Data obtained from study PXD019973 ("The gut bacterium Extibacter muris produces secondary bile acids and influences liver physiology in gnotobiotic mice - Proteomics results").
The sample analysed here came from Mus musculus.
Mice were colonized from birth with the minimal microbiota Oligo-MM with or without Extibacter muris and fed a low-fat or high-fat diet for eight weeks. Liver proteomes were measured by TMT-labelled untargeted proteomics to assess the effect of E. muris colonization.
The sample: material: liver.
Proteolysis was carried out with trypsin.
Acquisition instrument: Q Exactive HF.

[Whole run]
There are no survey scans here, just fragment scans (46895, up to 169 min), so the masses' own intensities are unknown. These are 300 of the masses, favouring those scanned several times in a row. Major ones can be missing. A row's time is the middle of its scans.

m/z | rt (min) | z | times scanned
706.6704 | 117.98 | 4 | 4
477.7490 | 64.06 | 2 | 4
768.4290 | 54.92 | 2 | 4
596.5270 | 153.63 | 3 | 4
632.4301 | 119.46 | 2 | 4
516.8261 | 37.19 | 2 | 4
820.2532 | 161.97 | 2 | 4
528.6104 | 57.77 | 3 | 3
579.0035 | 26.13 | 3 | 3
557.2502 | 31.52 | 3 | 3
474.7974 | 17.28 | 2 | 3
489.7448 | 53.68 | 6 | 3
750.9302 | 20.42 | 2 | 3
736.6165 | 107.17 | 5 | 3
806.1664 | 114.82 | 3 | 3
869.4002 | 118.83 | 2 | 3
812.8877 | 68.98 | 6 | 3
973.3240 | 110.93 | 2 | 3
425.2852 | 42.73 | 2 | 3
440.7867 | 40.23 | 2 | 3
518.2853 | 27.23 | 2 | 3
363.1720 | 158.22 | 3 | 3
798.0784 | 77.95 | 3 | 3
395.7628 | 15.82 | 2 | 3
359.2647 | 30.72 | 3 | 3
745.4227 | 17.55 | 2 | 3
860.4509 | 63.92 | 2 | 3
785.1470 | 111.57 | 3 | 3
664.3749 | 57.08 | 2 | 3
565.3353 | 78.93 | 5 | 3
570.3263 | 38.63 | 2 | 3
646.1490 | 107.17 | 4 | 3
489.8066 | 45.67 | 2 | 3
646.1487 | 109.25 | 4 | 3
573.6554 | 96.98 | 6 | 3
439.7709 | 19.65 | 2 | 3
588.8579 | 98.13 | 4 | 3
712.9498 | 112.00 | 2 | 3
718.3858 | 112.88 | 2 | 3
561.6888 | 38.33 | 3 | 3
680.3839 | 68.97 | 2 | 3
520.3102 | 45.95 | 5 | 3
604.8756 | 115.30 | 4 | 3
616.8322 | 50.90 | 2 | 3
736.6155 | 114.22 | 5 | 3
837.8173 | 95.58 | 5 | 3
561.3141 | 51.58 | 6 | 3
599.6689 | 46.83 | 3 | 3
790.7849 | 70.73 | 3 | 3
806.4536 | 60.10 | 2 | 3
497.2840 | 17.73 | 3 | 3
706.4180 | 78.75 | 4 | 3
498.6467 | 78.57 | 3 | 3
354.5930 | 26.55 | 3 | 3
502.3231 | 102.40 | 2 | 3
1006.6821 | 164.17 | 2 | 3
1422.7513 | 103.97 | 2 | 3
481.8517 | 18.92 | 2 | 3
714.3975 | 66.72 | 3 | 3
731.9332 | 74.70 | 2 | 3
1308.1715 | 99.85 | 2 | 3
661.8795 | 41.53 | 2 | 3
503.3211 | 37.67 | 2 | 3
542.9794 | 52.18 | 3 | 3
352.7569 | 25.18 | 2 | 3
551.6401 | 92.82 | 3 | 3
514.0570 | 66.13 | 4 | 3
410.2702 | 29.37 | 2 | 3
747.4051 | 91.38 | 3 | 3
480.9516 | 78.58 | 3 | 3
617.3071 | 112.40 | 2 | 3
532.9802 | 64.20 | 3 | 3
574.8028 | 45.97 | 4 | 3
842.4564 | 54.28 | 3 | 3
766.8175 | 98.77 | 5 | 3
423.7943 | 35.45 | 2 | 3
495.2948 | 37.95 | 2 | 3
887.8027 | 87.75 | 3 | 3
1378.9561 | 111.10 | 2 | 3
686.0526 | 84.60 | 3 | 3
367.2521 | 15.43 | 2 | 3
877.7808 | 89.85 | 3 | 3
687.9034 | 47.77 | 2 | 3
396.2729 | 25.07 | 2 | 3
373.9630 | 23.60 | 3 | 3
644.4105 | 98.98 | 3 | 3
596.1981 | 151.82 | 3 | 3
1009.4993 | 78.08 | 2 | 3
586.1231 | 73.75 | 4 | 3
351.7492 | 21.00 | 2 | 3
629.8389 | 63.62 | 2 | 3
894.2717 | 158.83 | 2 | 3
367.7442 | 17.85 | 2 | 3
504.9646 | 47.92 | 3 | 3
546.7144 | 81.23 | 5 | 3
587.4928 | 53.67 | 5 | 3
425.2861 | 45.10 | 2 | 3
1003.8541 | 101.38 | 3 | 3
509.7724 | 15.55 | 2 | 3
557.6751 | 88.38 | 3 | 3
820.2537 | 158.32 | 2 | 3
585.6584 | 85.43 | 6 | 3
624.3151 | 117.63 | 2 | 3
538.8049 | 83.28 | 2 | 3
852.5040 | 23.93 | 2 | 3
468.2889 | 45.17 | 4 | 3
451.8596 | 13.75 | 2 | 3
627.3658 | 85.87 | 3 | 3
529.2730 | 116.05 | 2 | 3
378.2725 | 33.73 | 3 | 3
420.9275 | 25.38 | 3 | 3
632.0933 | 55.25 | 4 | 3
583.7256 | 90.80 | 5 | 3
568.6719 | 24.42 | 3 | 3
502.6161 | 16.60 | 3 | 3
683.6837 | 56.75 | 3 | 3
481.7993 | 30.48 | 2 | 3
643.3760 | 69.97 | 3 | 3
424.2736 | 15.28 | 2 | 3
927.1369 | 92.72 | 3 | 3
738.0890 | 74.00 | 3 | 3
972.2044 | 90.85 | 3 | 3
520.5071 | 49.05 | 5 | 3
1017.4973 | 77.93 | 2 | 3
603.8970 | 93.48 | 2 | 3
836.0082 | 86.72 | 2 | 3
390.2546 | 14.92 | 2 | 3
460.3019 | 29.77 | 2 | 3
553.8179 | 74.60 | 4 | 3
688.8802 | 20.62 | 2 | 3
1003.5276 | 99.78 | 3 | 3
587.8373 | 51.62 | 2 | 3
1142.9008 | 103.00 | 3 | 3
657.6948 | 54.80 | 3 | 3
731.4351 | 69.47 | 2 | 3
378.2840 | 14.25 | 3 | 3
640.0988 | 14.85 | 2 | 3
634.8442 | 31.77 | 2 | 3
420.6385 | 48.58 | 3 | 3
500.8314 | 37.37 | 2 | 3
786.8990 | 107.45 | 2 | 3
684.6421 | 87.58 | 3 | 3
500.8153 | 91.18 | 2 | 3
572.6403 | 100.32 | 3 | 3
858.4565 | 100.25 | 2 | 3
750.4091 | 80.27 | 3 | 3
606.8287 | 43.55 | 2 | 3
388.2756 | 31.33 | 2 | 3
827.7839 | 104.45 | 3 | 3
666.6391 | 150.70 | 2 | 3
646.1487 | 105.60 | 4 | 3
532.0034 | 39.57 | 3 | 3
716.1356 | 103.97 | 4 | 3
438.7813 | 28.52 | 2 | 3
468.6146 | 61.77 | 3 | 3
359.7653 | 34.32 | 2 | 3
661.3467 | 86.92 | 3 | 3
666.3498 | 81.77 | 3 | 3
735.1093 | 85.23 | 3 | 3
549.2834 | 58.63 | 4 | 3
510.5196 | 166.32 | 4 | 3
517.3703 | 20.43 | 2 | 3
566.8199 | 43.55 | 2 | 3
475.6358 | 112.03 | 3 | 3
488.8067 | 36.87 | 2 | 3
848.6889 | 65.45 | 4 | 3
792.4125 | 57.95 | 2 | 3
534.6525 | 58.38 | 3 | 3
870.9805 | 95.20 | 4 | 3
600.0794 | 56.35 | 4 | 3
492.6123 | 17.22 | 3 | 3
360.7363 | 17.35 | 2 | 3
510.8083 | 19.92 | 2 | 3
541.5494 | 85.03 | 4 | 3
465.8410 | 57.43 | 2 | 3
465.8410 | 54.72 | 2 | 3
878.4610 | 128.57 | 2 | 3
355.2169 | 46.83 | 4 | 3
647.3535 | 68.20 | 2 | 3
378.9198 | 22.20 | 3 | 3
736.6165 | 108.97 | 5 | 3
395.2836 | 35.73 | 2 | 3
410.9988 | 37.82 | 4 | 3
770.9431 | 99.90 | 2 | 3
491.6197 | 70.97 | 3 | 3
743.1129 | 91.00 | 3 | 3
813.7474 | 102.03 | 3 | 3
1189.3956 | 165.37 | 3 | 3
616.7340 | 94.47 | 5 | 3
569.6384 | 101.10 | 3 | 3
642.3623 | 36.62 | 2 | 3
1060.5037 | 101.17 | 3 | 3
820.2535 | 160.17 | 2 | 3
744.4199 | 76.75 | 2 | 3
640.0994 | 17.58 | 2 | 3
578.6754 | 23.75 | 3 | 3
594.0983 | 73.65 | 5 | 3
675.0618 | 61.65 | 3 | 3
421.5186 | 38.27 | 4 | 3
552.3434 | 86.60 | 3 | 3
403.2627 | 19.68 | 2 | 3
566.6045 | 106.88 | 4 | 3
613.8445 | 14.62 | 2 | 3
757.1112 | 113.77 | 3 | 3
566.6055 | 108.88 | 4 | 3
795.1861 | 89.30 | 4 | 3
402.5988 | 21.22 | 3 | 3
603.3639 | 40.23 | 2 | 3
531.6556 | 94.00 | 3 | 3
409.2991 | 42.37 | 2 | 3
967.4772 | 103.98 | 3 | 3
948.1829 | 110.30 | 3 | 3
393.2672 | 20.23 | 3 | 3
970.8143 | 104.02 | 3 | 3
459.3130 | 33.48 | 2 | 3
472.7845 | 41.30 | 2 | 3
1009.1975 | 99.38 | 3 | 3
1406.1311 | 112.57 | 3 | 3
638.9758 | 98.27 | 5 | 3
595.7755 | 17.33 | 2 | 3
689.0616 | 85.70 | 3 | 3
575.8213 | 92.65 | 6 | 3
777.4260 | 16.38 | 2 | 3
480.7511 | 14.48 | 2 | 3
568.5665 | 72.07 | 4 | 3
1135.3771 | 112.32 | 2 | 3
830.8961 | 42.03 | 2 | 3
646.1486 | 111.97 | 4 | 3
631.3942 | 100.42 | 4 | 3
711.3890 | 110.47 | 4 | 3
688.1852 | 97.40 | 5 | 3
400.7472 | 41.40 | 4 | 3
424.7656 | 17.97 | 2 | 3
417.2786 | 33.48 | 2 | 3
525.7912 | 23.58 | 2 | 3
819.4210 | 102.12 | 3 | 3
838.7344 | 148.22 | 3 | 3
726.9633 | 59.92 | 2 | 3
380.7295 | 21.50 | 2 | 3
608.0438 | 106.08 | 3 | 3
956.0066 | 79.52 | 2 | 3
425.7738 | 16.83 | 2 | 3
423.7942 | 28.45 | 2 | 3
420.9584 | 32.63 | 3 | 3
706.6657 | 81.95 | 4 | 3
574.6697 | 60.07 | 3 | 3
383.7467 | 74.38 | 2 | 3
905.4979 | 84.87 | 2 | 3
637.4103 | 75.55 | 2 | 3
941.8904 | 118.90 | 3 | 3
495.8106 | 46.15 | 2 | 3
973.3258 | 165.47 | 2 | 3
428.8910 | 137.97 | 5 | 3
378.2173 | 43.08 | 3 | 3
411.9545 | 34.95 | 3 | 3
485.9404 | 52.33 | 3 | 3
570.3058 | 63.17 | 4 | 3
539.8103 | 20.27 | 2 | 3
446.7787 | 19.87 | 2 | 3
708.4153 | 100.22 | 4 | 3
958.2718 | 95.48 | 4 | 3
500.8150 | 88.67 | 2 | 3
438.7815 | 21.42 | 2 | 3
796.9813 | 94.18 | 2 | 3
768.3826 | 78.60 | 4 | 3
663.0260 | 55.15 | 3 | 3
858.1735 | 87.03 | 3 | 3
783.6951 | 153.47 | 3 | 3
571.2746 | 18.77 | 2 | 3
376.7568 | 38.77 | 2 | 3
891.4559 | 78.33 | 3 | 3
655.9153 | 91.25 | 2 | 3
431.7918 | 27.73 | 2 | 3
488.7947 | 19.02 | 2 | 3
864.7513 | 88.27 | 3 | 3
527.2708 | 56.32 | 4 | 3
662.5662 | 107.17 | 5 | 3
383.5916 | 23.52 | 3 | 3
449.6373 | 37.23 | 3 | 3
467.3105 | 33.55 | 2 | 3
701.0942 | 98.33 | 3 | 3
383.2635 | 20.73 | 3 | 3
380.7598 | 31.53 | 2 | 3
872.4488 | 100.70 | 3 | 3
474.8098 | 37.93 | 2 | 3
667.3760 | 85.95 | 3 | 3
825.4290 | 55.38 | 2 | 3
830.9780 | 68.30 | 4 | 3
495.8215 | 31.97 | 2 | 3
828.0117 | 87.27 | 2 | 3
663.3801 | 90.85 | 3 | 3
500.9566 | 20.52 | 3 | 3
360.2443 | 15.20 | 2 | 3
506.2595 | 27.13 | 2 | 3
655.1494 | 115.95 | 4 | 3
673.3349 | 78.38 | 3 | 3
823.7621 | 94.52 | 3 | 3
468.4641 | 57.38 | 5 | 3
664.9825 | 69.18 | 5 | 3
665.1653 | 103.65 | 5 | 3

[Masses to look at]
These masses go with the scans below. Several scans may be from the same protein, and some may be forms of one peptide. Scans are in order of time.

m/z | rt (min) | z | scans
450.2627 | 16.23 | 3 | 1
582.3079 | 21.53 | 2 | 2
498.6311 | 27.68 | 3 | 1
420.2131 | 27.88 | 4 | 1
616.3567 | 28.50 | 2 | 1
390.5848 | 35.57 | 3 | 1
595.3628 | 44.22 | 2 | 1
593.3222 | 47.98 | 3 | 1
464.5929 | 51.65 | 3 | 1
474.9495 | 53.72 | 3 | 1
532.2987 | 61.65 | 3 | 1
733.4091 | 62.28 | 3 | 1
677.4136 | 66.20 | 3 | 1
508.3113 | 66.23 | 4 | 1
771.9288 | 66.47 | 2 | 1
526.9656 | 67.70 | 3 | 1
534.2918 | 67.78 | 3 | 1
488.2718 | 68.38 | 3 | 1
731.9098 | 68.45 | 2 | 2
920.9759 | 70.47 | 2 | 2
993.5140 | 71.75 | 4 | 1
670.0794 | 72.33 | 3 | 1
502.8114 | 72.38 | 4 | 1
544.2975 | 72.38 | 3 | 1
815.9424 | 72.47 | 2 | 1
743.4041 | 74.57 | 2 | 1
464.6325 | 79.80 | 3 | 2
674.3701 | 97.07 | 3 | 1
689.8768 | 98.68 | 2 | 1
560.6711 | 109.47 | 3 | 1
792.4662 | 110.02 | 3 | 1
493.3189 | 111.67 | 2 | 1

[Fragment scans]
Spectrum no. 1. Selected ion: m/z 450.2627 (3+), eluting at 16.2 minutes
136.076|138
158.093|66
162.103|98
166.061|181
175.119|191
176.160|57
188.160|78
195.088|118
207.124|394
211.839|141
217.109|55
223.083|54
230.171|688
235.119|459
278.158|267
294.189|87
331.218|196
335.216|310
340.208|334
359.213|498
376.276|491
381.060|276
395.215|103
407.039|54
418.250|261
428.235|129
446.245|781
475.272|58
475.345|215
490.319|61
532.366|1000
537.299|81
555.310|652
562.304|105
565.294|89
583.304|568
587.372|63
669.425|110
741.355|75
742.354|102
Interpreted peaks:
- y1, 376.276
- y2, 475.345
- y3, 532.366
- y4, 669.425
- y4++, 335.216
- b1, 359.213
- b2, 446.245
- b3, 583.304
- b2-H2O, 428.235
- b3-H2O, 565.294
- a1, 331.218
- a2, 418.250
- a3, 555.310
- int HG, 195.088
- int HP-CO, 207.124
- int HP, 235.119
- cleaved tag, 230.171
Candidate sequences:
* (+229.16)-ESHPHGVK(+229.16), high
From: Small acidic protein (Smap, Q9R0P4)

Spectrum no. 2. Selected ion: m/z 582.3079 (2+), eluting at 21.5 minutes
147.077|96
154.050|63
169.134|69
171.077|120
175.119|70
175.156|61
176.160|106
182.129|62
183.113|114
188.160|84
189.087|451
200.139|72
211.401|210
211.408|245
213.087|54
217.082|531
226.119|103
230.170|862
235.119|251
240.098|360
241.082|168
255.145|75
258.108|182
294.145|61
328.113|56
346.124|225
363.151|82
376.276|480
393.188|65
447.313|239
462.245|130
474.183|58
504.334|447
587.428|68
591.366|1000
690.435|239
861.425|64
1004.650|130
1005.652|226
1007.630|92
Interpreted peaks:
- y1, 376.276
- y2, 447.313
- y3, 504.334
- y4, 591.366
- y5, 690.435
- b2, 217.082
- b3, 346.124
- b4, 474.183
- b3-H2O, 328.113
- a2, 189.087
- int EQ-H2O, 240.098
- int EQ, 258.108
- cleaved tag, 230.170
Candidate sequences:
* SEEQVSGAK(+229.16), high
From: 2-hydroxyacyl-CoA lyase 1 (Hacl1, Q9QXE0)

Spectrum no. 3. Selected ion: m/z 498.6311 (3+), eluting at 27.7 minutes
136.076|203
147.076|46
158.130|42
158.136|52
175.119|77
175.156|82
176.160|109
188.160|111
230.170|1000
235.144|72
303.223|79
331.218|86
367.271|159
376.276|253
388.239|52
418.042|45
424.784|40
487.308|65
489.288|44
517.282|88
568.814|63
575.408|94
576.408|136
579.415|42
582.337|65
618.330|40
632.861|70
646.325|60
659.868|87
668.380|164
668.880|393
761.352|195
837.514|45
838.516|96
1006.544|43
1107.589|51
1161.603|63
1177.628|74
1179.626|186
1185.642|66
Interpreted peaks:
- y1, 376.276
- y2++, 367.271
- y3++, 424.784
- y6++, 582.337
- b1, 331.218
- b2, 388.239
- b3, 517.282
- b4, 646.325
- b5, 761.352
- a1, 303.223
- a3, 489.288
- a4, 618.330
- cleaved tag, 230.170
Candidate sequences:
* (+229.16)-TGEEDK(+229.16)K(+229.16), high
From: Small acidic protein (Smap, Q9R0P4)

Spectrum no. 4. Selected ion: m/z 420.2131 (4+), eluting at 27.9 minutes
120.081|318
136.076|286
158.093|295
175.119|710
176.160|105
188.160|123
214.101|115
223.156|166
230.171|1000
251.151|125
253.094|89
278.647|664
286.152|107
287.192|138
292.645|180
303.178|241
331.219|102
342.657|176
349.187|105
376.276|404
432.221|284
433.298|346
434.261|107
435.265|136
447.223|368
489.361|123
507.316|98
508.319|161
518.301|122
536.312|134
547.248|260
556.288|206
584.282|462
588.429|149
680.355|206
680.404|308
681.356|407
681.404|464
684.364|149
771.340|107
Interpreted peaks:
- y1, 175.119
- y3, 303.178
- y4, 432.221
- y5, 547.248
- y6++, 342.657
- y7, 771.340
- b1, 287.192
- b2, 447.223
- b3, 584.282
- b3++, 292.645
- b4++, 349.187
- y1-NH3, 158.093
- y3-NH3, 286.152
- a3, 556.288
- cleaved tag, 230.171
Candidate sequences:
* (+229.16)-GC(+57.02)HILPSHDEGAR, high
From: Polymeric immunoglobulin receptor (Pigr, O70570)

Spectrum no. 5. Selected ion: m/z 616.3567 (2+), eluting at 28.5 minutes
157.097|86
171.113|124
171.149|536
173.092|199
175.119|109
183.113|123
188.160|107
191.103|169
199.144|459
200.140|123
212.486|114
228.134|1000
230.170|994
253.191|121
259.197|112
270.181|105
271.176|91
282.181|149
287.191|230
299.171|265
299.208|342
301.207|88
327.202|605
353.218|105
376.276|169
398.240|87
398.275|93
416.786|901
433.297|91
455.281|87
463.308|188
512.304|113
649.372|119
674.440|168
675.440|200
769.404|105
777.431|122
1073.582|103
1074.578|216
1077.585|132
Interpreted peaks:
- y1, 376.276
- y2, 463.308
- y4, 649.372
- y6, 777.431
- b1, 287.191
- b3, 455.281
- b4, 512.304
- b7, 769.404
- a1, 259.197
- cleaved tag, 230.170
Candidate sequences:
* (+229.16)-GPAGAGESK(+229.16), fairly high
From: Transthyretin (Ttr, P07309)

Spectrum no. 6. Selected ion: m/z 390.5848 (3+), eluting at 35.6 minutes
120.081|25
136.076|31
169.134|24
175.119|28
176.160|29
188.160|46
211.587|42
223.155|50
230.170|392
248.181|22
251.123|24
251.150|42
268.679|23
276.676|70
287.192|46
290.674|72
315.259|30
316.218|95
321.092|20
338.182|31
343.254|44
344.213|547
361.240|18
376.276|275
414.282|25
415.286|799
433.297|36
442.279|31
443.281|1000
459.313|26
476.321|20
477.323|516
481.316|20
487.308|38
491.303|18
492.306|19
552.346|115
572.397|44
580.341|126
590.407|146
Interpreted peaks:
- y1, 376.276
- y2, 477.323
- y3, 590.407
- y6++, 442.279
- b1, 287.192
- b2, 344.213
- b3, 443.281
- b4, 580.341
- b4++, 290.674
- y2-H2O, 459.313
- y3-H2O, 572.397
- a2, 316.218
- a3, 415.286
- a4, 552.346
- int HL-CO, 223.155
- int HL, 251.150
- cleaved tag, 230.170
Candidate sequences:
* (+229.16)-GGVHLTK(+229.16), high
From: Succinate--CoA ligase [GDP-forming] subunit beta, mitochondrial (Suclg2, Q9Z2I8)

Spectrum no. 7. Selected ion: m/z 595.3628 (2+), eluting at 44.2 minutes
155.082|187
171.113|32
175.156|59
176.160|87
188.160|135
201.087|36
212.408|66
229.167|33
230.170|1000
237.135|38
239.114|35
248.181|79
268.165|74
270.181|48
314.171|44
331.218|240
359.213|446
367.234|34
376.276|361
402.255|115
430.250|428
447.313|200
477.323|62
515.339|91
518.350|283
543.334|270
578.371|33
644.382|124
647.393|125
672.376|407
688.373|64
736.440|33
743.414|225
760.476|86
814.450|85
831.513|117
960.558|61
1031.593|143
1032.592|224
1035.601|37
Interpreted peaks:
- y1, 376.276
- y2, 447.313
- y3, 518.350
- y4, 647.393
- y5, 760.476
- y6, 831.513
- b1, 359.213
- b2, 430.250
- b3, 543.334
- b4, 672.376
- b5, 743.414
- b6, 814.450
- a1, 331.218
- a2, 402.255
- a3, 515.339
- a4, 644.382
- int EA, 201.087
- int ALE, 314.171
- cleaved tag, 230.170
Candidate sequences:
* (+229.16)-EALEAAK(+229.16), high
From: Succinate--CoA ligase [GDP-forming] subunit beta, mitochondrial (Suclg2, Q9Z2I8)

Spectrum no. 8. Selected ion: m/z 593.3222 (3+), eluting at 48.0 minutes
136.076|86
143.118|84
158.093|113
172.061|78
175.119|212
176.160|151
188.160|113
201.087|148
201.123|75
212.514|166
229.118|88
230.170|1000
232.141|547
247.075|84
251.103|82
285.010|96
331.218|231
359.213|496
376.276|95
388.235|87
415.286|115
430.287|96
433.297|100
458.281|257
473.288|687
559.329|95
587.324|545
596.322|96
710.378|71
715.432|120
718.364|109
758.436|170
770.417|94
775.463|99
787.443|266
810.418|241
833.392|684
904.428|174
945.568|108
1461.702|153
Interpreted peaks:
- y1, 175.119
- y2, 232.141
- y5, 775.463
- y5++, 388.235
- y7, 945.568
- y7++, 473.288
- y9++, 596.322
- y11++, 710.378
- b1, 359.213
- b2, 458.281
- b3, 587.324
- b4, 718.364
- b5, 833.392
- b6, 904.428
- y1-NH3, 158.093
- y5-NH3, 758.436
- a1, 331.218
- a2, 430.287
- a3, 559.329
- int VE-CO, 201.123
- int VE, 229.118
- int MD, 247.075
- int GK(+229.16), 415.286
- cleaved tag, 230.170
Candidate sequences:
* (+229.16)-EVEMDAVGK(+229.16)EGR, high
From: Carbamoyl-phosphate synthase [ammonia], mitochondrial (Cps1, Q8C196)

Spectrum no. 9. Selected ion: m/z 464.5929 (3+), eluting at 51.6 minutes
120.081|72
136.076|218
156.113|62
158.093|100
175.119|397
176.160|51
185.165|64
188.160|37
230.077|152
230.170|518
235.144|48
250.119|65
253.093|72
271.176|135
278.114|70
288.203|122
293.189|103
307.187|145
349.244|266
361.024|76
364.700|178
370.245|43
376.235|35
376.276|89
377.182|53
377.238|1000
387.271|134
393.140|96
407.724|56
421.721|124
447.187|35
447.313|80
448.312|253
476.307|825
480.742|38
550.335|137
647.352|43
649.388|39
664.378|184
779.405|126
Interpreted peaks:
- y1, 175.119
- y2, 288.203
- y3, 387.271
- y4, 550.335
- y5, 664.378
- y6, 779.405
- b1, 377.238
- b2, 476.307
- b3++, 307.187
- b4++, 364.700
- b5++, 421.721
- y1-NH3, 158.093
- y2-NH3, 271.176
- y3-NH3, 370.245
- y5-NH3, 647.352
- a1, 349.244
- a2, 448.312
- int DN, 230.077
- int NY-CO, 250.119
- int HD, 253.093
- int NY, 278.114
- int NYV, 377.182
- int DNY, 393.140
- imm F, 120.081
- imm Y, 136.076
- cleaved tag, 230.170
Candidate sequences:
* (+229.16)-FVHDNYVIR, high
From: Carbamoyl-phosphate synthase [ammonia], mitochondrial (Cps1, Q8C196)

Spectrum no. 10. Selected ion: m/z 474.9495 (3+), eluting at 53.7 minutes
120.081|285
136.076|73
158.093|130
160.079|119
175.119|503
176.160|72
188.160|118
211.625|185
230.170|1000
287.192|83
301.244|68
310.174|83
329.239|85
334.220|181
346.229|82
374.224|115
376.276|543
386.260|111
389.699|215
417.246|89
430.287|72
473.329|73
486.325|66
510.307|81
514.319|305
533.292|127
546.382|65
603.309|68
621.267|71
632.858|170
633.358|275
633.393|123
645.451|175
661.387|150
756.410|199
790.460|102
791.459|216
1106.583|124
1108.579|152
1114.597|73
Interpreted peaks:
- y1, 376.276
- y3, 546.382
- y4, 645.451
- b1, 287.192
- b2, 374.224
- a2, 346.229
- cleaved tag, 230.170
Candidate sequences:
* (+229.16)-GSPAVDVAVK(+229.16) + a sodium ion in place of a proton (+21.982 Da) (site open), fairly high
From: Transthyretin (Ttr, P07309)

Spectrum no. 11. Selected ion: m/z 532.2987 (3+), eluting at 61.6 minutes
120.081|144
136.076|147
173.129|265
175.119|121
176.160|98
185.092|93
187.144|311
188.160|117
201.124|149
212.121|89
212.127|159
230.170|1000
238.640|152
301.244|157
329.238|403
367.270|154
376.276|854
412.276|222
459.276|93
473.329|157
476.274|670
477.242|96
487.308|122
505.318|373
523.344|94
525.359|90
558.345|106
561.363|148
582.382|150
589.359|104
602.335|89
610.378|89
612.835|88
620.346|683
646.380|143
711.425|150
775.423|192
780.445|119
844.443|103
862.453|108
Interpreted peaks:
- y1, 376.276
- y2, 505.318
- y3, 620.346
- b1, 329.238
- b2, 476.274
- b3, 589.359
- b4, 646.380
- b5, 775.423
- b6, 862.453
- y2-H2O, 487.308
- y3-H2O, 602.335
- b2-CH4SO, 412.276
- b3-CH4SO, 525.359
- b4-CH4SO, 582.382
- b5-CH4SO, 711.425
- b6-H2O, 844.443
- a1, 301.244
- a3, 561.363
- int SI-CO, 173.129
- int SI, 201.124
- cleaved tag, 230.170
Candidate sequences:
* (+229.16)-VM(+15.99)IGESIDEK(+229.16), high
From: Carbamoyl-phosphate synthase [ammonia], mitochondrial (Cps1, Q8C196)

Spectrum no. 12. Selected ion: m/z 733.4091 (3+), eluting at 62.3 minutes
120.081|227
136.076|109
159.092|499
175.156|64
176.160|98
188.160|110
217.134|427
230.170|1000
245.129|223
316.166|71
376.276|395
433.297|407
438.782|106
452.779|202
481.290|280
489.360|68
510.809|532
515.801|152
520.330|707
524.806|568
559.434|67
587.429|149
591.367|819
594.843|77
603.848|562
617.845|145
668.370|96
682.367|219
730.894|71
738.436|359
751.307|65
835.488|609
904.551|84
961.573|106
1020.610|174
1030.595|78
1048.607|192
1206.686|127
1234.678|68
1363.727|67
Interpreted peaks:
- y1, 376.276
- y2, 433.297
- y3, 520.330
- y4, 591.367
- y5, 738.436
- y6, 835.488
- b1, 587.429
- b4, 904.551
- b4++, 452.779
- b5, 961.573
- b5++, 481.290
- b6, 1048.607
- b6++, 524.806
- b7, 1234.678
- b7++, 617.845
- b8, 1363.727
- b8++, 682.367
- b9++, 730.894
- b6-H2O, 1030.595
- b6-H2O++, 515.801
- a1, 559.434
- a6, 1020.610
- a7, 1206.686
- int PF-CO, 217.134
- int PF, 245.129
- int PFA, 316.166
- imm F, 120.081
- imm W, 159.092
- cleaved tag, 230.170
Candidate sequences:
* (+229.16)-K(+229.16)TSEGSWEPFASGK(+229.16), high
From: Transthyretin (Ttr, P07309)

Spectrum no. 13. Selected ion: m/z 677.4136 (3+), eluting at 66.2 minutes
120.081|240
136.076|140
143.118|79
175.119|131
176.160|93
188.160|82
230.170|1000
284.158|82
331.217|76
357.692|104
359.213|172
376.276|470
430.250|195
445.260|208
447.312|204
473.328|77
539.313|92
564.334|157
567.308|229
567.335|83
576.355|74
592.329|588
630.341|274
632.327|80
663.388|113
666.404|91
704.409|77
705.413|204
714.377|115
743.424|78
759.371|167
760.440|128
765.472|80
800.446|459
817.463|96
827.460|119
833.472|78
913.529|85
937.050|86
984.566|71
Interpreted peaks:
- y1, 376.276
- b1, 359.213
- b2, 430.250
- b3, 567.308
- b3++, 284.158
- b4, 714.377
- b4++, 357.692
- b5, 827.460
- a1, 331.217
- a3, 539.313
- imm F, 120.081
- cleaved tag, 230.170
Candidate sequences:
* (+229.16)-EAHFLVEELK(+229.16)K(+229.16), high
From: Cytochrome P450 2E1 (Cyp2e1, Q05421)

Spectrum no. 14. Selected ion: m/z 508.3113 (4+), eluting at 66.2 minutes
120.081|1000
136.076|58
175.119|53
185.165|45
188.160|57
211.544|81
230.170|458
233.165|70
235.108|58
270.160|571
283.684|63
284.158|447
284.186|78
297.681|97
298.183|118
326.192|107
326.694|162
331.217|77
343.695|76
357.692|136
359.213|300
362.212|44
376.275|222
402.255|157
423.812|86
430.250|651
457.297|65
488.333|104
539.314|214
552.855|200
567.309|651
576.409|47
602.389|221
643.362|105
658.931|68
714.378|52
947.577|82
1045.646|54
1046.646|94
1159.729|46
The same neutral mass as scan 13, at another charge and at about the same time. Recurring here: that scan's b1, b2, b3, b3++, b4, b4++ and y1.
Interpreted peaks:
- y1, 376.275
- y3++, 423.812
- y4++, 488.333
- y5++, 552.855
- y6++, 602.389
- y7++, 658.931
- b1, 359.213
- b2, 430.250
- b3, 567.309
- b3++, 284.158
- b4, 714.378
- b4++, 357.692
- a1, 331.217
- a2, 402.255
- a3, 539.314
- imm F, 120.081
- cleaved tag, 230.170
Candidate sequences:
* (+229.16)-EAHFLVEELK(+229.16)K(+229.16), high
From: Cytochrome P450 2E1 (Cyp2e1, Q05421)

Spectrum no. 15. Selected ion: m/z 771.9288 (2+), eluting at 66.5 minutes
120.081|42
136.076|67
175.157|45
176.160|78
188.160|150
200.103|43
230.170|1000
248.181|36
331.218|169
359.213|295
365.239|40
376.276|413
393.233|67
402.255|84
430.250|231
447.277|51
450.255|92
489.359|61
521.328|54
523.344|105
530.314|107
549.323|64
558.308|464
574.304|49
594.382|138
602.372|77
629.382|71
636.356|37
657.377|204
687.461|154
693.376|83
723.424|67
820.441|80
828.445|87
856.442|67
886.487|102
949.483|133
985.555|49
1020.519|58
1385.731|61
Interpreted peaks:
- y1, 376.276
- y2, 523.344
- y3, 594.382
- y4, 723.424
- y5, 886.487
- y6, 985.555
- b1, 359.213
- b2, 430.250
- b3, 558.308
- b4, 657.377
- b5, 820.441
- b6, 949.483
- b7, 1020.519
- a1, 331.218
- a2, 402.255
- a3, 530.314
- a4, 629.382
- int AQ, 200.103
- imm F, 120.081
- imm Y, 136.076
- cleaved tag, 230.170
Candidate sequences:
* (+229.16)-EAQVYEAFK(+229.16), high
From: Succinate--CoA ligase [GDP-forming] subunit beta, mitochondrial (Suclg2, Q9Z2I8)
Another precursor seems to contribute: (+229.16)-YGVSGYPTLK(+229.16) (2+), giving b2 450.255, y2 489.359, b3 549.323, b4 636.356, y4 687.461, b5 693.376, b6 856.442

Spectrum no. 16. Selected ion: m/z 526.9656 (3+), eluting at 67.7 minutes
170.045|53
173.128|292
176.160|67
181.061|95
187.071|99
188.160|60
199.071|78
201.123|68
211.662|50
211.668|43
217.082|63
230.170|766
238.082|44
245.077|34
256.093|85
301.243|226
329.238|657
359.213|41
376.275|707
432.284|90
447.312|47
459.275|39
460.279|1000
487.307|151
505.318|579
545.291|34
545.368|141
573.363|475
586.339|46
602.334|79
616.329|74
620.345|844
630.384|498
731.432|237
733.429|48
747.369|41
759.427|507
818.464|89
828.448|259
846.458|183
Against scan 11, this peptide measures about 16.00 Da lighter. The peaks in common include scan 11's b1, y1, y2 and y3. Shifted by that mass: that scan's b2 to 460.279, b3 to 573.363, b4 to 630.384, b5 to 759.427, b6 to 846.458.
Interpreted peaks:
- y1, 376.275
- y2, 505.318
- y3, 620.345
- y4, 733.429
- b1, 329.238
- b2, 460.279
- b3, 573.363
- b4, 630.384
- b5, 759.427
- b6, 846.458
- y2-H2O, 487.307
- y3-H2O, 602.334
- b6-H2O, 828.448
- a1, 301.243
- a2, 432.284
- a3, 545.368
- a5, 731.432
- a6, 818.464
- int SI-CO, 173.128
- int GE, 187.071
- int ES-H2O, 199.071
- int SI, 201.123
- int ES, 217.082
- int DE, 245.077
- cleaved tag, 230.170
Candidate sequences:
* (+229.16)-VMIGESIDEK(+229.16), high
From: Carbamoyl-phosphate synthase [ammonia], mitochondrial (Cps1, Q8C196)

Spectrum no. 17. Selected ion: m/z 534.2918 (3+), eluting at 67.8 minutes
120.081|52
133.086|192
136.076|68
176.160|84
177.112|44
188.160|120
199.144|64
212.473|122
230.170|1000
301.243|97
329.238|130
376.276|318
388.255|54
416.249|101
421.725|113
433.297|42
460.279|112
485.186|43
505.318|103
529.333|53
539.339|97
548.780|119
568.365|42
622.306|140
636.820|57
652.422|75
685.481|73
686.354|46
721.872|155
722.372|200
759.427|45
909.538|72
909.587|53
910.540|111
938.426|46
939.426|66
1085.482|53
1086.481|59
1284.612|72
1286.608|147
Against scan 16, the neutral mass is about 21.98 Da heavier. Shared peaks include scan 16's b1, b2, b5, y1 and y2.
Interpreted peaks:
- y1, 376.276
- y2, 505.318
- y5++, 421.725
- y9++, 636.820
- b1, 329.238
- b2, 460.279
- b5, 759.427
- a1, 301.243
- cleaved tag, 230.170
Candidate sequences:
* (+229.16)-VMIGESIDEK(+229.16) with a sodium ion in place of a proton (+21.982 Da); the site is not settled, fairly high
From: Carbamoyl-phosphate synthase [ammonia], mitochondrial (Cps1, Q8C196)

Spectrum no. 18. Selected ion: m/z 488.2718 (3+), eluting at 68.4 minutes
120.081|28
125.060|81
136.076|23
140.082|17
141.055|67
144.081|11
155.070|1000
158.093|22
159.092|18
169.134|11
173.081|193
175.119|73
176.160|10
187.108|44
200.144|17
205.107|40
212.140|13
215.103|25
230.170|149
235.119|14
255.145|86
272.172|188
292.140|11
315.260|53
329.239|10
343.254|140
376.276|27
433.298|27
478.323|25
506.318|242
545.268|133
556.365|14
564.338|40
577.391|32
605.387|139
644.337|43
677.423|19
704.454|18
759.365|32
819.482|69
Interpreted peaks:
- y1, 175.119
- y2, 272.172
- y5, 545.268
- y6, 644.337
- y7, 759.365
- b1, 343.254
- b2, 506.318
- b3, 605.387
- b4, 704.454
- b5, 819.482
- y1-NH3, 158.093
- y2-NH3, 255.145
- a1, 315.260
- a2, 478.323
- a3, 577.391
- int VD-CO, 187.108
- int VD, 215.103
- imm Y, 136.076
- cleaved tag, 230.170
Candidate sequences:
* (+229.16)-IYVVDVGSEPR, fairly high
From: Selenium-binding protein 2 (Selenbp2, Q63836) (or a close relative)

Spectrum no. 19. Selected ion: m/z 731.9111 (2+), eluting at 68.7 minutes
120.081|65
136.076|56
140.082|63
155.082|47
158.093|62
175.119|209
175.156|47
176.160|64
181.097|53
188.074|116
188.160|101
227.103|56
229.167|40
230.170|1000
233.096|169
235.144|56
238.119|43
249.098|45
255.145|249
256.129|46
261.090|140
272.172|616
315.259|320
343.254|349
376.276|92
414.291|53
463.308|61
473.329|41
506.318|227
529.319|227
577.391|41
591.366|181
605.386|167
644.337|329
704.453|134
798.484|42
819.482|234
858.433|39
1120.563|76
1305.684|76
The same neutral mass as scan 18, in a different charge state and at about the same time. Shared peaks include scan 18's b1, b2, b3, b4, b5, y1, y2 and y6.
Interpreted peaks:
- y1, 175.119
- y2, 272.172
- y6, 644.337
- y8, 858.433
- y10, 1120.563
- b1, 343.254
- b2, 506.318
- b3, 605.386
- b4, 704.453
- b5, 819.482
- y1-NH3, 158.093
- y2-NH3, 255.145
- a1, 315.259
- a3, 577.391
- int EP, 227.103
- imm Y, 136.076
- cleaved tag, 230.170
Candidate sequences:
* (+229.16)-IYVVDVGSEPR, high
From: Selenium-binding protein 2 (Selenbp2, Q63836) (or a close relative)

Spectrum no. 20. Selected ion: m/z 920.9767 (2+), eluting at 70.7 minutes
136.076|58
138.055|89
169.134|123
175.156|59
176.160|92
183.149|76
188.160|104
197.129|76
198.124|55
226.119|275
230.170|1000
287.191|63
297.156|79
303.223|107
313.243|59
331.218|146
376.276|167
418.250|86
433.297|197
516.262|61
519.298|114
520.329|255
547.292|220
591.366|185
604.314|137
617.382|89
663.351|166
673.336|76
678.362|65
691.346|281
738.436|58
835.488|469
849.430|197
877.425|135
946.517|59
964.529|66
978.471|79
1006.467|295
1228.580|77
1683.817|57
Against scan 12, this peptide measures about 357.27 Da lighter. Recurring here: scan 12's y1, y2, y3, y4, y5 and y6. Shifted by that mass: that scan's b4 to 547.292 (b3 here), b5 to 604.314 (b4 here), b6 to 691.346 (b5 here), b7 to 877.425 (b6 here), b8 to 1006.467 (b7 here).
Interpreted peaks:
- y1, 376.276
- y2, 433.297
- y3, 520.329
- y4, 591.366
- y5, 738.436
- y6, 835.488
- y7, 964.529
- b1, 331.218
- b2, 418.250
- b3, 547.292
- b4, 604.314
- b5, 691.346
- b6, 877.425
- b7, 1006.467
- y7-H2O, 946.517
- b5-H2O, 673.336
- a1, 303.223
- a3, 519.298
- a5, 663.351
- a6, 849.430
- a7, 978.471
- cleaved tag, 230.170
Candidate sequences:
* (+229.16)-TSEGSWEPFASGK(+229.16), high
From: Transthyretin (Ttr, P07309)

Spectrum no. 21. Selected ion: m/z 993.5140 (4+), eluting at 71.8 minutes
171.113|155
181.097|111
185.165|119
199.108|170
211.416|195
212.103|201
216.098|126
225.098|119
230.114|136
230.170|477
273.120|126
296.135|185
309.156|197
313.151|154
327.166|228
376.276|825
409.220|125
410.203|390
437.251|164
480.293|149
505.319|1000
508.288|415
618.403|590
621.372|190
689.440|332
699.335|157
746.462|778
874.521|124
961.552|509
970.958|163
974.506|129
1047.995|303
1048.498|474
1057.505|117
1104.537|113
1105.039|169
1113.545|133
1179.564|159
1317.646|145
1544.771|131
Interpreted peaks:
- y1, 376.276
- y2, 505.319
- y3, 618.403
- y4, 689.440
- y5, 746.462
- y6, 874.521
- y7, 961.552
- b4, 437.251
- b5, 508.288
- b6, 621.372
- b9, 974.506
- b12, 1317.646
- b15, 1544.771
- b19++, 970.958
- b22++, 1113.545
- b21-H2O++, 1047.995
- b22-H2O++, 1104.537
- a2, 185.165
- a5, 480.293
- int PT-CO, 171.113
- int PT-H2O, 181.097
- int PT, 199.108
- int TQ-H2O, 212.103
- int SQ, 216.098
- int SH, 225.098
- int TQ, 230.114
- int SQG, 273.120
- int SHA, 296.135
- int PTQ-H2O, 309.156
- int PTQ, 327.166
- int ISHA, 409.220
- cleaved tag, 230.170
- b21-H2O++ M+1, 1048.498
- b22-H2O++ M+1, 1105.039
Candidate sequences:
* VISHAISEHVEDAGVHSGDATLMLPTQTISQGAIEK(+229.16), fairly high
From: Carbamoyl-phosphate synthase [ammonia], mitochondrial (Cps1, Q8C196)

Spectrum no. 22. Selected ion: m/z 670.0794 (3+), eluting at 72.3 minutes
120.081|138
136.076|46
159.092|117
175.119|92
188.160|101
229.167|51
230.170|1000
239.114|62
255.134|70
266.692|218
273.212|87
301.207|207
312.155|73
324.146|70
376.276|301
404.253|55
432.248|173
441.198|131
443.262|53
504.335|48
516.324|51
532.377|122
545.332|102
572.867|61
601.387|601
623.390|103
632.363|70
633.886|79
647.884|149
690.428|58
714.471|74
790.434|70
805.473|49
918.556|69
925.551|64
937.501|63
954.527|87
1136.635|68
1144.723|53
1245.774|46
Interpreted peaks:
- y1, 376.276
- y2, 504.335
- y3, 601.387
- y4, 714.471
- b1, 301.207
- b2, 432.248
- b3, 545.332
- b4, 632.363
- b6, 790.434
- b7, 937.501
- b8++, 647.884
- a1, 273.212
- a2, 404.253
- imm F, 120.081
- cleaved tag, 230.170
Candidate sequences:
* (+229.16)-AMLSTGFK(+229.16)IPQK(+229.16), high
From: Carbamoyl-phosphate synthase [ammonia], mitochondrial (Cps1, Q8C196)

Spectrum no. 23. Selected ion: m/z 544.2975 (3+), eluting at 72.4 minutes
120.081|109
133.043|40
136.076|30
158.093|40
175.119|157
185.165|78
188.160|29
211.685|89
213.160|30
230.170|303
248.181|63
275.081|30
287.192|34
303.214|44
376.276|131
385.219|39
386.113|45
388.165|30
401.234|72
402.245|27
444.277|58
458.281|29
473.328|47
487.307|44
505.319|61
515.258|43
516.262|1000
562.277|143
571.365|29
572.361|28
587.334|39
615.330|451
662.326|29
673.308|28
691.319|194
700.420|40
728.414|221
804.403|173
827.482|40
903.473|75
Interpreted peaks:
- y1, 175.119
- y3, 402.245
- y4, 562.277
- y5, 691.319
- y6, 804.403
- y7, 903.473
- b1, 287.192
- b2, 401.234
- b3, 516.262
- b4, 615.330
- b5, 728.414
- b6, 827.482
- y1-NH3, 158.093
- y3-NH3, 385.219
- y5-H2O, 673.308
- a4, 587.334
- a5, 700.420
- int VL-CO, 185.165
- int VL, 213.160
- int C(+57.02)N, 275.081
- int C(+57.02)NL, 388.165
- imm C(cam), 133.043
- cleaved tag, 230.170
Candidate sequences:
* (+229.16)-GNDVLVIEC(+57.02)NLR, high
From: Carbamoyl-phosphate synthase [ammonia], mitochondrial (Cps1, Q8C196)

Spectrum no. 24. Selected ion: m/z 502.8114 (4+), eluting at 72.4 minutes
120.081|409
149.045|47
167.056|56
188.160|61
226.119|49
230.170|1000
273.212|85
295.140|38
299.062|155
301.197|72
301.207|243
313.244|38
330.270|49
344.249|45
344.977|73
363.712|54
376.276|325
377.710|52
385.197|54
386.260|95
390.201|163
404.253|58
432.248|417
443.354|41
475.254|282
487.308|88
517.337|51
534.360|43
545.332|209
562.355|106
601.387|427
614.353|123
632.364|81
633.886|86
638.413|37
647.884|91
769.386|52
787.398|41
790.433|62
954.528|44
Same neutral mass as scan 22, in a different charge state and at about the same time. Shared peaks include that scan's b1, b2, b3, b4, b6, b8++, y1 and y3.
Interpreted peaks:
- y1, 376.276
- y3, 601.387
- y3++, 301.197
- y7++, 638.413
- b1, 301.207
- b2, 432.248
- b3, 545.332
- b4, 632.364
- b6, 790.433
- b8++, 647.884
- y2-NH3, 487.308
- b4-H2O, 614.353
- a1, 273.212
- a2, 404.253
- a3, 517.337
- int PQ, 226.119
- int GFK(+229.16), 562.355
- imm F, 120.081
- cleaved tag, 230.170
Candidate sequences:
* (+229.16)-AMLSTGFK(+229.16)IPQK(+229.16), high
From: Carbamoyl-phosphate synthase [ammonia], mitochondrial (Cps1, Q8C196)

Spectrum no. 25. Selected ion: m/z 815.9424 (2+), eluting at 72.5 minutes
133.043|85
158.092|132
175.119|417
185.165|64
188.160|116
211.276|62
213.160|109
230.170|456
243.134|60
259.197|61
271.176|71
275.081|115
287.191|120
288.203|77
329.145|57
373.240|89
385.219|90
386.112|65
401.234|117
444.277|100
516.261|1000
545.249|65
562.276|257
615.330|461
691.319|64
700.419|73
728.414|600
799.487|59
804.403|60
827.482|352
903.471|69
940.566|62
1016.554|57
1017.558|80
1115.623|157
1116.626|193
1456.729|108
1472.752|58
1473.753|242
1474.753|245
Same neutral mass as scan 23, at another charge and at about the same time. The peaks in common include that scan's b4, b5, b6, y1, y4, y5, y6 and y7.
Interpreted peaks:
- y1, 175.119
- y2, 288.203
- y4, 562.276
- y5, 691.319
- y6, 804.403
- y7, 903.471
- y8, 1016.554
- y9, 1115.623
- b1, 287.191
- b2, 401.234
- b3, 516.261
- b4, 615.330
- b5, 728.414
- b6, 827.482
- b7, 940.566
- y1-NH3, 158.092
- y2-NH3, 271.176
- y3-NH3, 385.219
- y4-NH3, 545.249
- a1, 259.197
- a2, 373.240
- a5, 700.419
- a6, 799.487
- int VL-CO, 185.165
- int VL, 213.160
- int IE, 243.134
- int C(+57.02)N, 275.081
- int NDV, 329.145
- imm C(cam), 133.043
- cleaved tag, 230.170
- y9 M+1, 1116.626
Candidate sequences:
* (+229.16)-GNDVLVIEC(+57.02)NLR, high
From: Carbamoyl-phosphate synthase [ammonia], mitochondrial (Cps1, Q8C196)

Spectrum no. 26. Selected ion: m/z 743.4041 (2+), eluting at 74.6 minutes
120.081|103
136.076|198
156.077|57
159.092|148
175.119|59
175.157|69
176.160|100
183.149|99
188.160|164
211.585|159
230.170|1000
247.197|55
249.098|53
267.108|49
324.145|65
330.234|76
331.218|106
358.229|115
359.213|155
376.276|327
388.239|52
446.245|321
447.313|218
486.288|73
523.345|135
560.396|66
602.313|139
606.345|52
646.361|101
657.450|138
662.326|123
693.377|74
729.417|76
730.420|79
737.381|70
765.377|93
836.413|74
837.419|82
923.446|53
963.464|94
Interpreted peaks:
- y1, 376.276
- y2, 523.345
- b1, 331.218
- b2, 446.245
- b4, 646.361
- b7, 963.464
- imm F, 120.081
- cleaved tag, 230.170
Candidate sequences:
* (+229.16)-TDISMADFK(+229.16), high
From: Polymeric immunoglobulin receptor (Pigr, O70570)

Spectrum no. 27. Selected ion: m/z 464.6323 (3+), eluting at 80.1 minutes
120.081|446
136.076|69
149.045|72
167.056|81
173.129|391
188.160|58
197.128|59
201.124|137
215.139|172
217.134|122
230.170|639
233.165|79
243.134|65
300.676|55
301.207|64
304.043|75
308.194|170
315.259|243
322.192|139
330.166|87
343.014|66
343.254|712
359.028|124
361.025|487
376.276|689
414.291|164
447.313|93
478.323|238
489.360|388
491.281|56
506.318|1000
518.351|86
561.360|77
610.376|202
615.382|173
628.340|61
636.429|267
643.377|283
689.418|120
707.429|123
Interpreted peaks:
- y1, 376.276
- y2, 489.360
- y3, 636.429
- b1, 343.254
- b2, 506.318
- b3, 643.377
- b3++, 322.192
- a1, 315.259
- a2, 478.323
- a3, 615.382
- imm F, 120.081
- imm Y, 136.076
- cleaved tag, 230.170
Candidate sequences:
* (+229.16)-LYHLFLK(+229.16), high
From: Succinate--CoA ligase [GDP-forming] subunit beta, mitochondrial (Suclg2, Q9Z2I8)

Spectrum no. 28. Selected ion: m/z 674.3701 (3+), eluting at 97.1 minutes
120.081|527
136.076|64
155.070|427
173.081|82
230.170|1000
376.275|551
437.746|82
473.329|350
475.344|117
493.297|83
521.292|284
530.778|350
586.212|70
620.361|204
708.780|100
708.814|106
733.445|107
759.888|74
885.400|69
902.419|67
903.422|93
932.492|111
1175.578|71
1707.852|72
Interpreted peaks:
- y1, 376.275
- y2, 475.344
- y5++, 437.746
- y7++, 530.778
- y8, 1175.578
- b3, 521.292
- b4, 620.361
- b5, 733.445
- a3, 493.297
- imm F, 120.081
- cleaved tag, 230.170
Candidate sequences:
* (+229.16)-GSFVLLDGETFEVK(+229.16) and a sodium ion in place of a proton (+21.982 Da), position not fixed by the fragments, fairly high
From: Selenium-binding protein 2 (Selenbp2, Q63836) (or a close relative)

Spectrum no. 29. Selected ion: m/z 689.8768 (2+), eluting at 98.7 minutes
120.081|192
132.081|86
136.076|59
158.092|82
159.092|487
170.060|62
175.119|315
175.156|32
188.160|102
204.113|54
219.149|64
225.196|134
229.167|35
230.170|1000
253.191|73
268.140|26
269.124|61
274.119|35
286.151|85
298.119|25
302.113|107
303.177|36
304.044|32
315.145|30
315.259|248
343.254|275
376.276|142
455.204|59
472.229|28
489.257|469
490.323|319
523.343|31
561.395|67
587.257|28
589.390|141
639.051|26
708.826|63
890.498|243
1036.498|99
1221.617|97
Interpreted peaks:
- y1, 175.119
- y2, 303.177
- y3, 489.257
- y7, 1036.498
- b1, 343.254
- b2, 490.323
- b3, 589.390
- b5, 890.498
- y1-NH3, 158.092
- y2-NH3, 286.151
- y3-NH3, 472.229
- y4-NH3, 587.257
- a1, 315.259
- a3, 561.395
- int WD-CO, 274.119
- int WD, 302.113
- int WQ, 315.145
- imm F, 120.081
- imm W, 159.092
- cleaved tag, 230.170
Candidate sequences:
* (+229.16)-IFVWDWQR, high
From: Selenium-binding protein 2 (Selenbp2, Q63836) (or a close relative)

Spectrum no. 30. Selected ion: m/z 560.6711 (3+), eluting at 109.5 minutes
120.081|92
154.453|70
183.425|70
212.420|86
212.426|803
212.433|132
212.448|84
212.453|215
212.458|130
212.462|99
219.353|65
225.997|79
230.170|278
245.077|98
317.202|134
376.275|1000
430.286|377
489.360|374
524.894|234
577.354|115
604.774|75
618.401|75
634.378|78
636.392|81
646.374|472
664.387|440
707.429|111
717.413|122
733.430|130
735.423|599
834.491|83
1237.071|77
Interpreted peaks:
- y1, 376.275
- y2, 489.360
- y3, 618.401
- y4, 733.430
- b1, 317.202
- b2, 430.286
- b3, 577.354
- b4, 664.387
- b5, 735.423
- b6, 834.491
- b4-H2O, 646.374
- b5-H2O, 717.413
- a4, 636.392
- a5, 707.429
- int DE, 245.077
- imm F, 120.081
- cleaved tag, 230.170
Candidate sequences:
* (+229.16)-SIFSAVLDELK(+229.16), high
From: Carbamoyl-phosphate synthase [ammonia], mitochondrial (Cps1, Q8C196)

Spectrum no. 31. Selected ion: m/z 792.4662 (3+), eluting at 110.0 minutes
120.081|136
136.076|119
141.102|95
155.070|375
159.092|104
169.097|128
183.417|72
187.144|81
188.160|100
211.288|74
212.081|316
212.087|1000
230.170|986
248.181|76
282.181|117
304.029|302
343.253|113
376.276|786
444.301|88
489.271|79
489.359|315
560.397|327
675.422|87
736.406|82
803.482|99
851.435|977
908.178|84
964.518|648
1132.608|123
Interpreted peaks:
- y1, 376.276
- y2, 489.359
- y3, 560.397
- y4, 675.422
- y5, 803.482
- b1, 343.253
- b2, 444.301
- b4, 736.406
- b5, 851.435
- b6, 964.518
- b8, 1132.608
- int PA-CO, 141.102
- int PA, 169.097
- int LPA, 282.181
- imm Y, 136.076
- cleaved tag, 230.170
Candidate sequences:
* (+229.16)-ITYEDLPAIITIQDAIK(+229.16), high
From: Xanthine dehydrogenase/oxidase (Xdh, Q00519)

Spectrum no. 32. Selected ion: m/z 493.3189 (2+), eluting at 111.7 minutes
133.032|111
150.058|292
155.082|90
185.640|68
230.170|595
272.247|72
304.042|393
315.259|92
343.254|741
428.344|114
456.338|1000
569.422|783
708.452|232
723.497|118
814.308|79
Interpreted peaks:
- y1, 150.058
- b1, 343.254
- b2, 456.338
- b3, 569.422
- b5, 723.497
- a1, 315.259
- a2, 428.344
- int PG, 155.082
- cleaved tag, 230.170
Candidate sequences:
* (+229.16)-LILPGLM, high
From: a variant or close relative of Selenium-binding protein 2 (Selenbp2, Q63836)

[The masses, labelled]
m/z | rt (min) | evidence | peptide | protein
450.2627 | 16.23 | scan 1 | (+229.16)-ESHPHGVK(+229.16) | Smap
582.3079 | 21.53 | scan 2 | SEEQVSGAK(+229.16) | Hacl1
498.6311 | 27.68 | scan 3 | (+229.16)-TGEEDK(+229.16)K(+229.16) | Smap
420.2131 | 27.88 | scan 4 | (+229.16)-GC(+57.02)HILPSHDEGAR | Pigr
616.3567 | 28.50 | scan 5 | (+229.16)-GPAGAGESK(+229.16) | Ttr
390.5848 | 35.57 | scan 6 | (+229.16)-GGVHLTK(+229.16) | Suclg2
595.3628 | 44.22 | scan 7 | (+229.16)-EALEAAK(+229.16) | Suclg2
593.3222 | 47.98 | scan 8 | (+229.16)-EVEMDAVGK(+229.16)EGR | Cps1
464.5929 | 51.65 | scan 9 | (+229.16)-FVHDNYVIR | Cps1
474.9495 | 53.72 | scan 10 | (+229.16)-GSPAVDVAVK(+229.16) plus a sodium ion in place of a proton (+21.982 Da), site not determined | Ttr
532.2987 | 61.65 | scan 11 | (+229.16)-VM(+15.99)IGESIDEK(+229.16) | Cps1
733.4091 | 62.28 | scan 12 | (+229.16)-K(+229.16)TSEGSWEPFASGK(+229.16) | Ttr
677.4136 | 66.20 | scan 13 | (+229.16)-EAHFLVEELK(+229.16)K(+229.16) | Cyp2e1
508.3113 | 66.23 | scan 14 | (+229.16)-EAHFLVEELK(+229.16)K(+229.16) | Cyp2e1
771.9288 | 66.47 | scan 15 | (+229.16)-EAQVYEAFK(+229.16) | Suclg2
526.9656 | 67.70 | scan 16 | (+229.16)-VMIGESIDEK(+229.16) | Cps1
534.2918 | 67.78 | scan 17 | (+229.16)-VMIGESIDEK(+229.16) plus a sodium ion in place of a proton (+21.982 Da), site not determined | Cps1
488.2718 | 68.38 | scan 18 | (+229.16)-IYVVDVGSEPR | Selenbp2 (or a close relative)
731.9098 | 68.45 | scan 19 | (+229.16)-IYVVDVGSEPR | Selenbp2 (or a close relative)
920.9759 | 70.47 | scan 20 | (+229.16)-TSEGSWEPFASGK(+229.16) | Ttr
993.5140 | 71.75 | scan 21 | VISHAISEHVEDAGVHSGDATLMLPTQTISQGAIEK(+229.16) | Cps1
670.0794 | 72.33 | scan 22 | (+229.16)-AMLSTGFK(+229.16)IPQK(+229.16) | Cps1
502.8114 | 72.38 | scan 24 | (+229.16)-AMLSTGFK(+229.16)IPQK(+229.16) | Cps1
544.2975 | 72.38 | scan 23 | (+229.16)-GNDVLVIEC(+57.02)NLR | Cps1
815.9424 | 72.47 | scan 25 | (+229.16)-GNDVLVIEC(+57.02)NLR | Cps1
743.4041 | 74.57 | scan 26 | (+229.16)-TDISMADFK(+229.16) | Pigr
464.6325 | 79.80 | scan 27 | (+229.16)-LYHLFLK(+229.16) | Suclg2
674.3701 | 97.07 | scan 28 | (+229.16)-GSFVLLDGETFEVK(+229.16), carrying a sodium ion in place of a proton (+21.982 Da) at an undetermined site | Selenbp2 (or a close relative)
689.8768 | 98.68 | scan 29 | (+229.16)-IFVWDWQR | Selenbp2 (or a close relative)
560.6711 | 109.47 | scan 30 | (+229.16)-SIFSAVLDELK(+229.16) | Cps1
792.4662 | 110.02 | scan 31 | (+229.16)-ITYEDLPAIITIQDAIK(+229.16) | Xdh
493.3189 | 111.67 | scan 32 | (+229.16)-LILPGLM | a variant or close relative of Selenbp2

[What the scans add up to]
- Scans 1 and 3: 2 peptides of Small acidic protein (Smap, Q9R0P4). These scans cover residues 6-13 and 69-75 of its 181 residues.
- Scans 4 and 26: 2 peptides of Polymeric immunoglobulin receptor (Pigr, O70570). These scans cover residues 504-516 and 686-694 of its 771 residues.
- Scans 5, 10, 12 and 20: 4 peptides of Transthyretin (Ttr, P07309). These scans cover residues 21-29, 42-51 and 55-68 of its 147 residues.
- Scans 6, 7, 15 and 27: 4 peptides of Succinate--CoA ligase [GDP-forming] subunit beta, mitochondrial (Suclg2, Q9Z2I8). These scans cover residues 68-74, 103-109, 229-235 and 340-348 of its 433 residues.
- Scans 8, 9, 11, 16, 17, 21, 22, 23, 24, 25 and 30: 7 peptides of Carbamoyl-phosphate synthase [ammonia], mitochondrial (Cps1, Q8C196). These scans cover residues 1090-1100, 1175-1222, 1248-1259, 1282-1291, 1349-1360 and 1445-1453 of its 1500 residues.
- Scans 18, 19, 28, 29 and 32: 4 peptides of Selenium-binding protein 2 (Selenbp2, Q63836) or of its close relatives.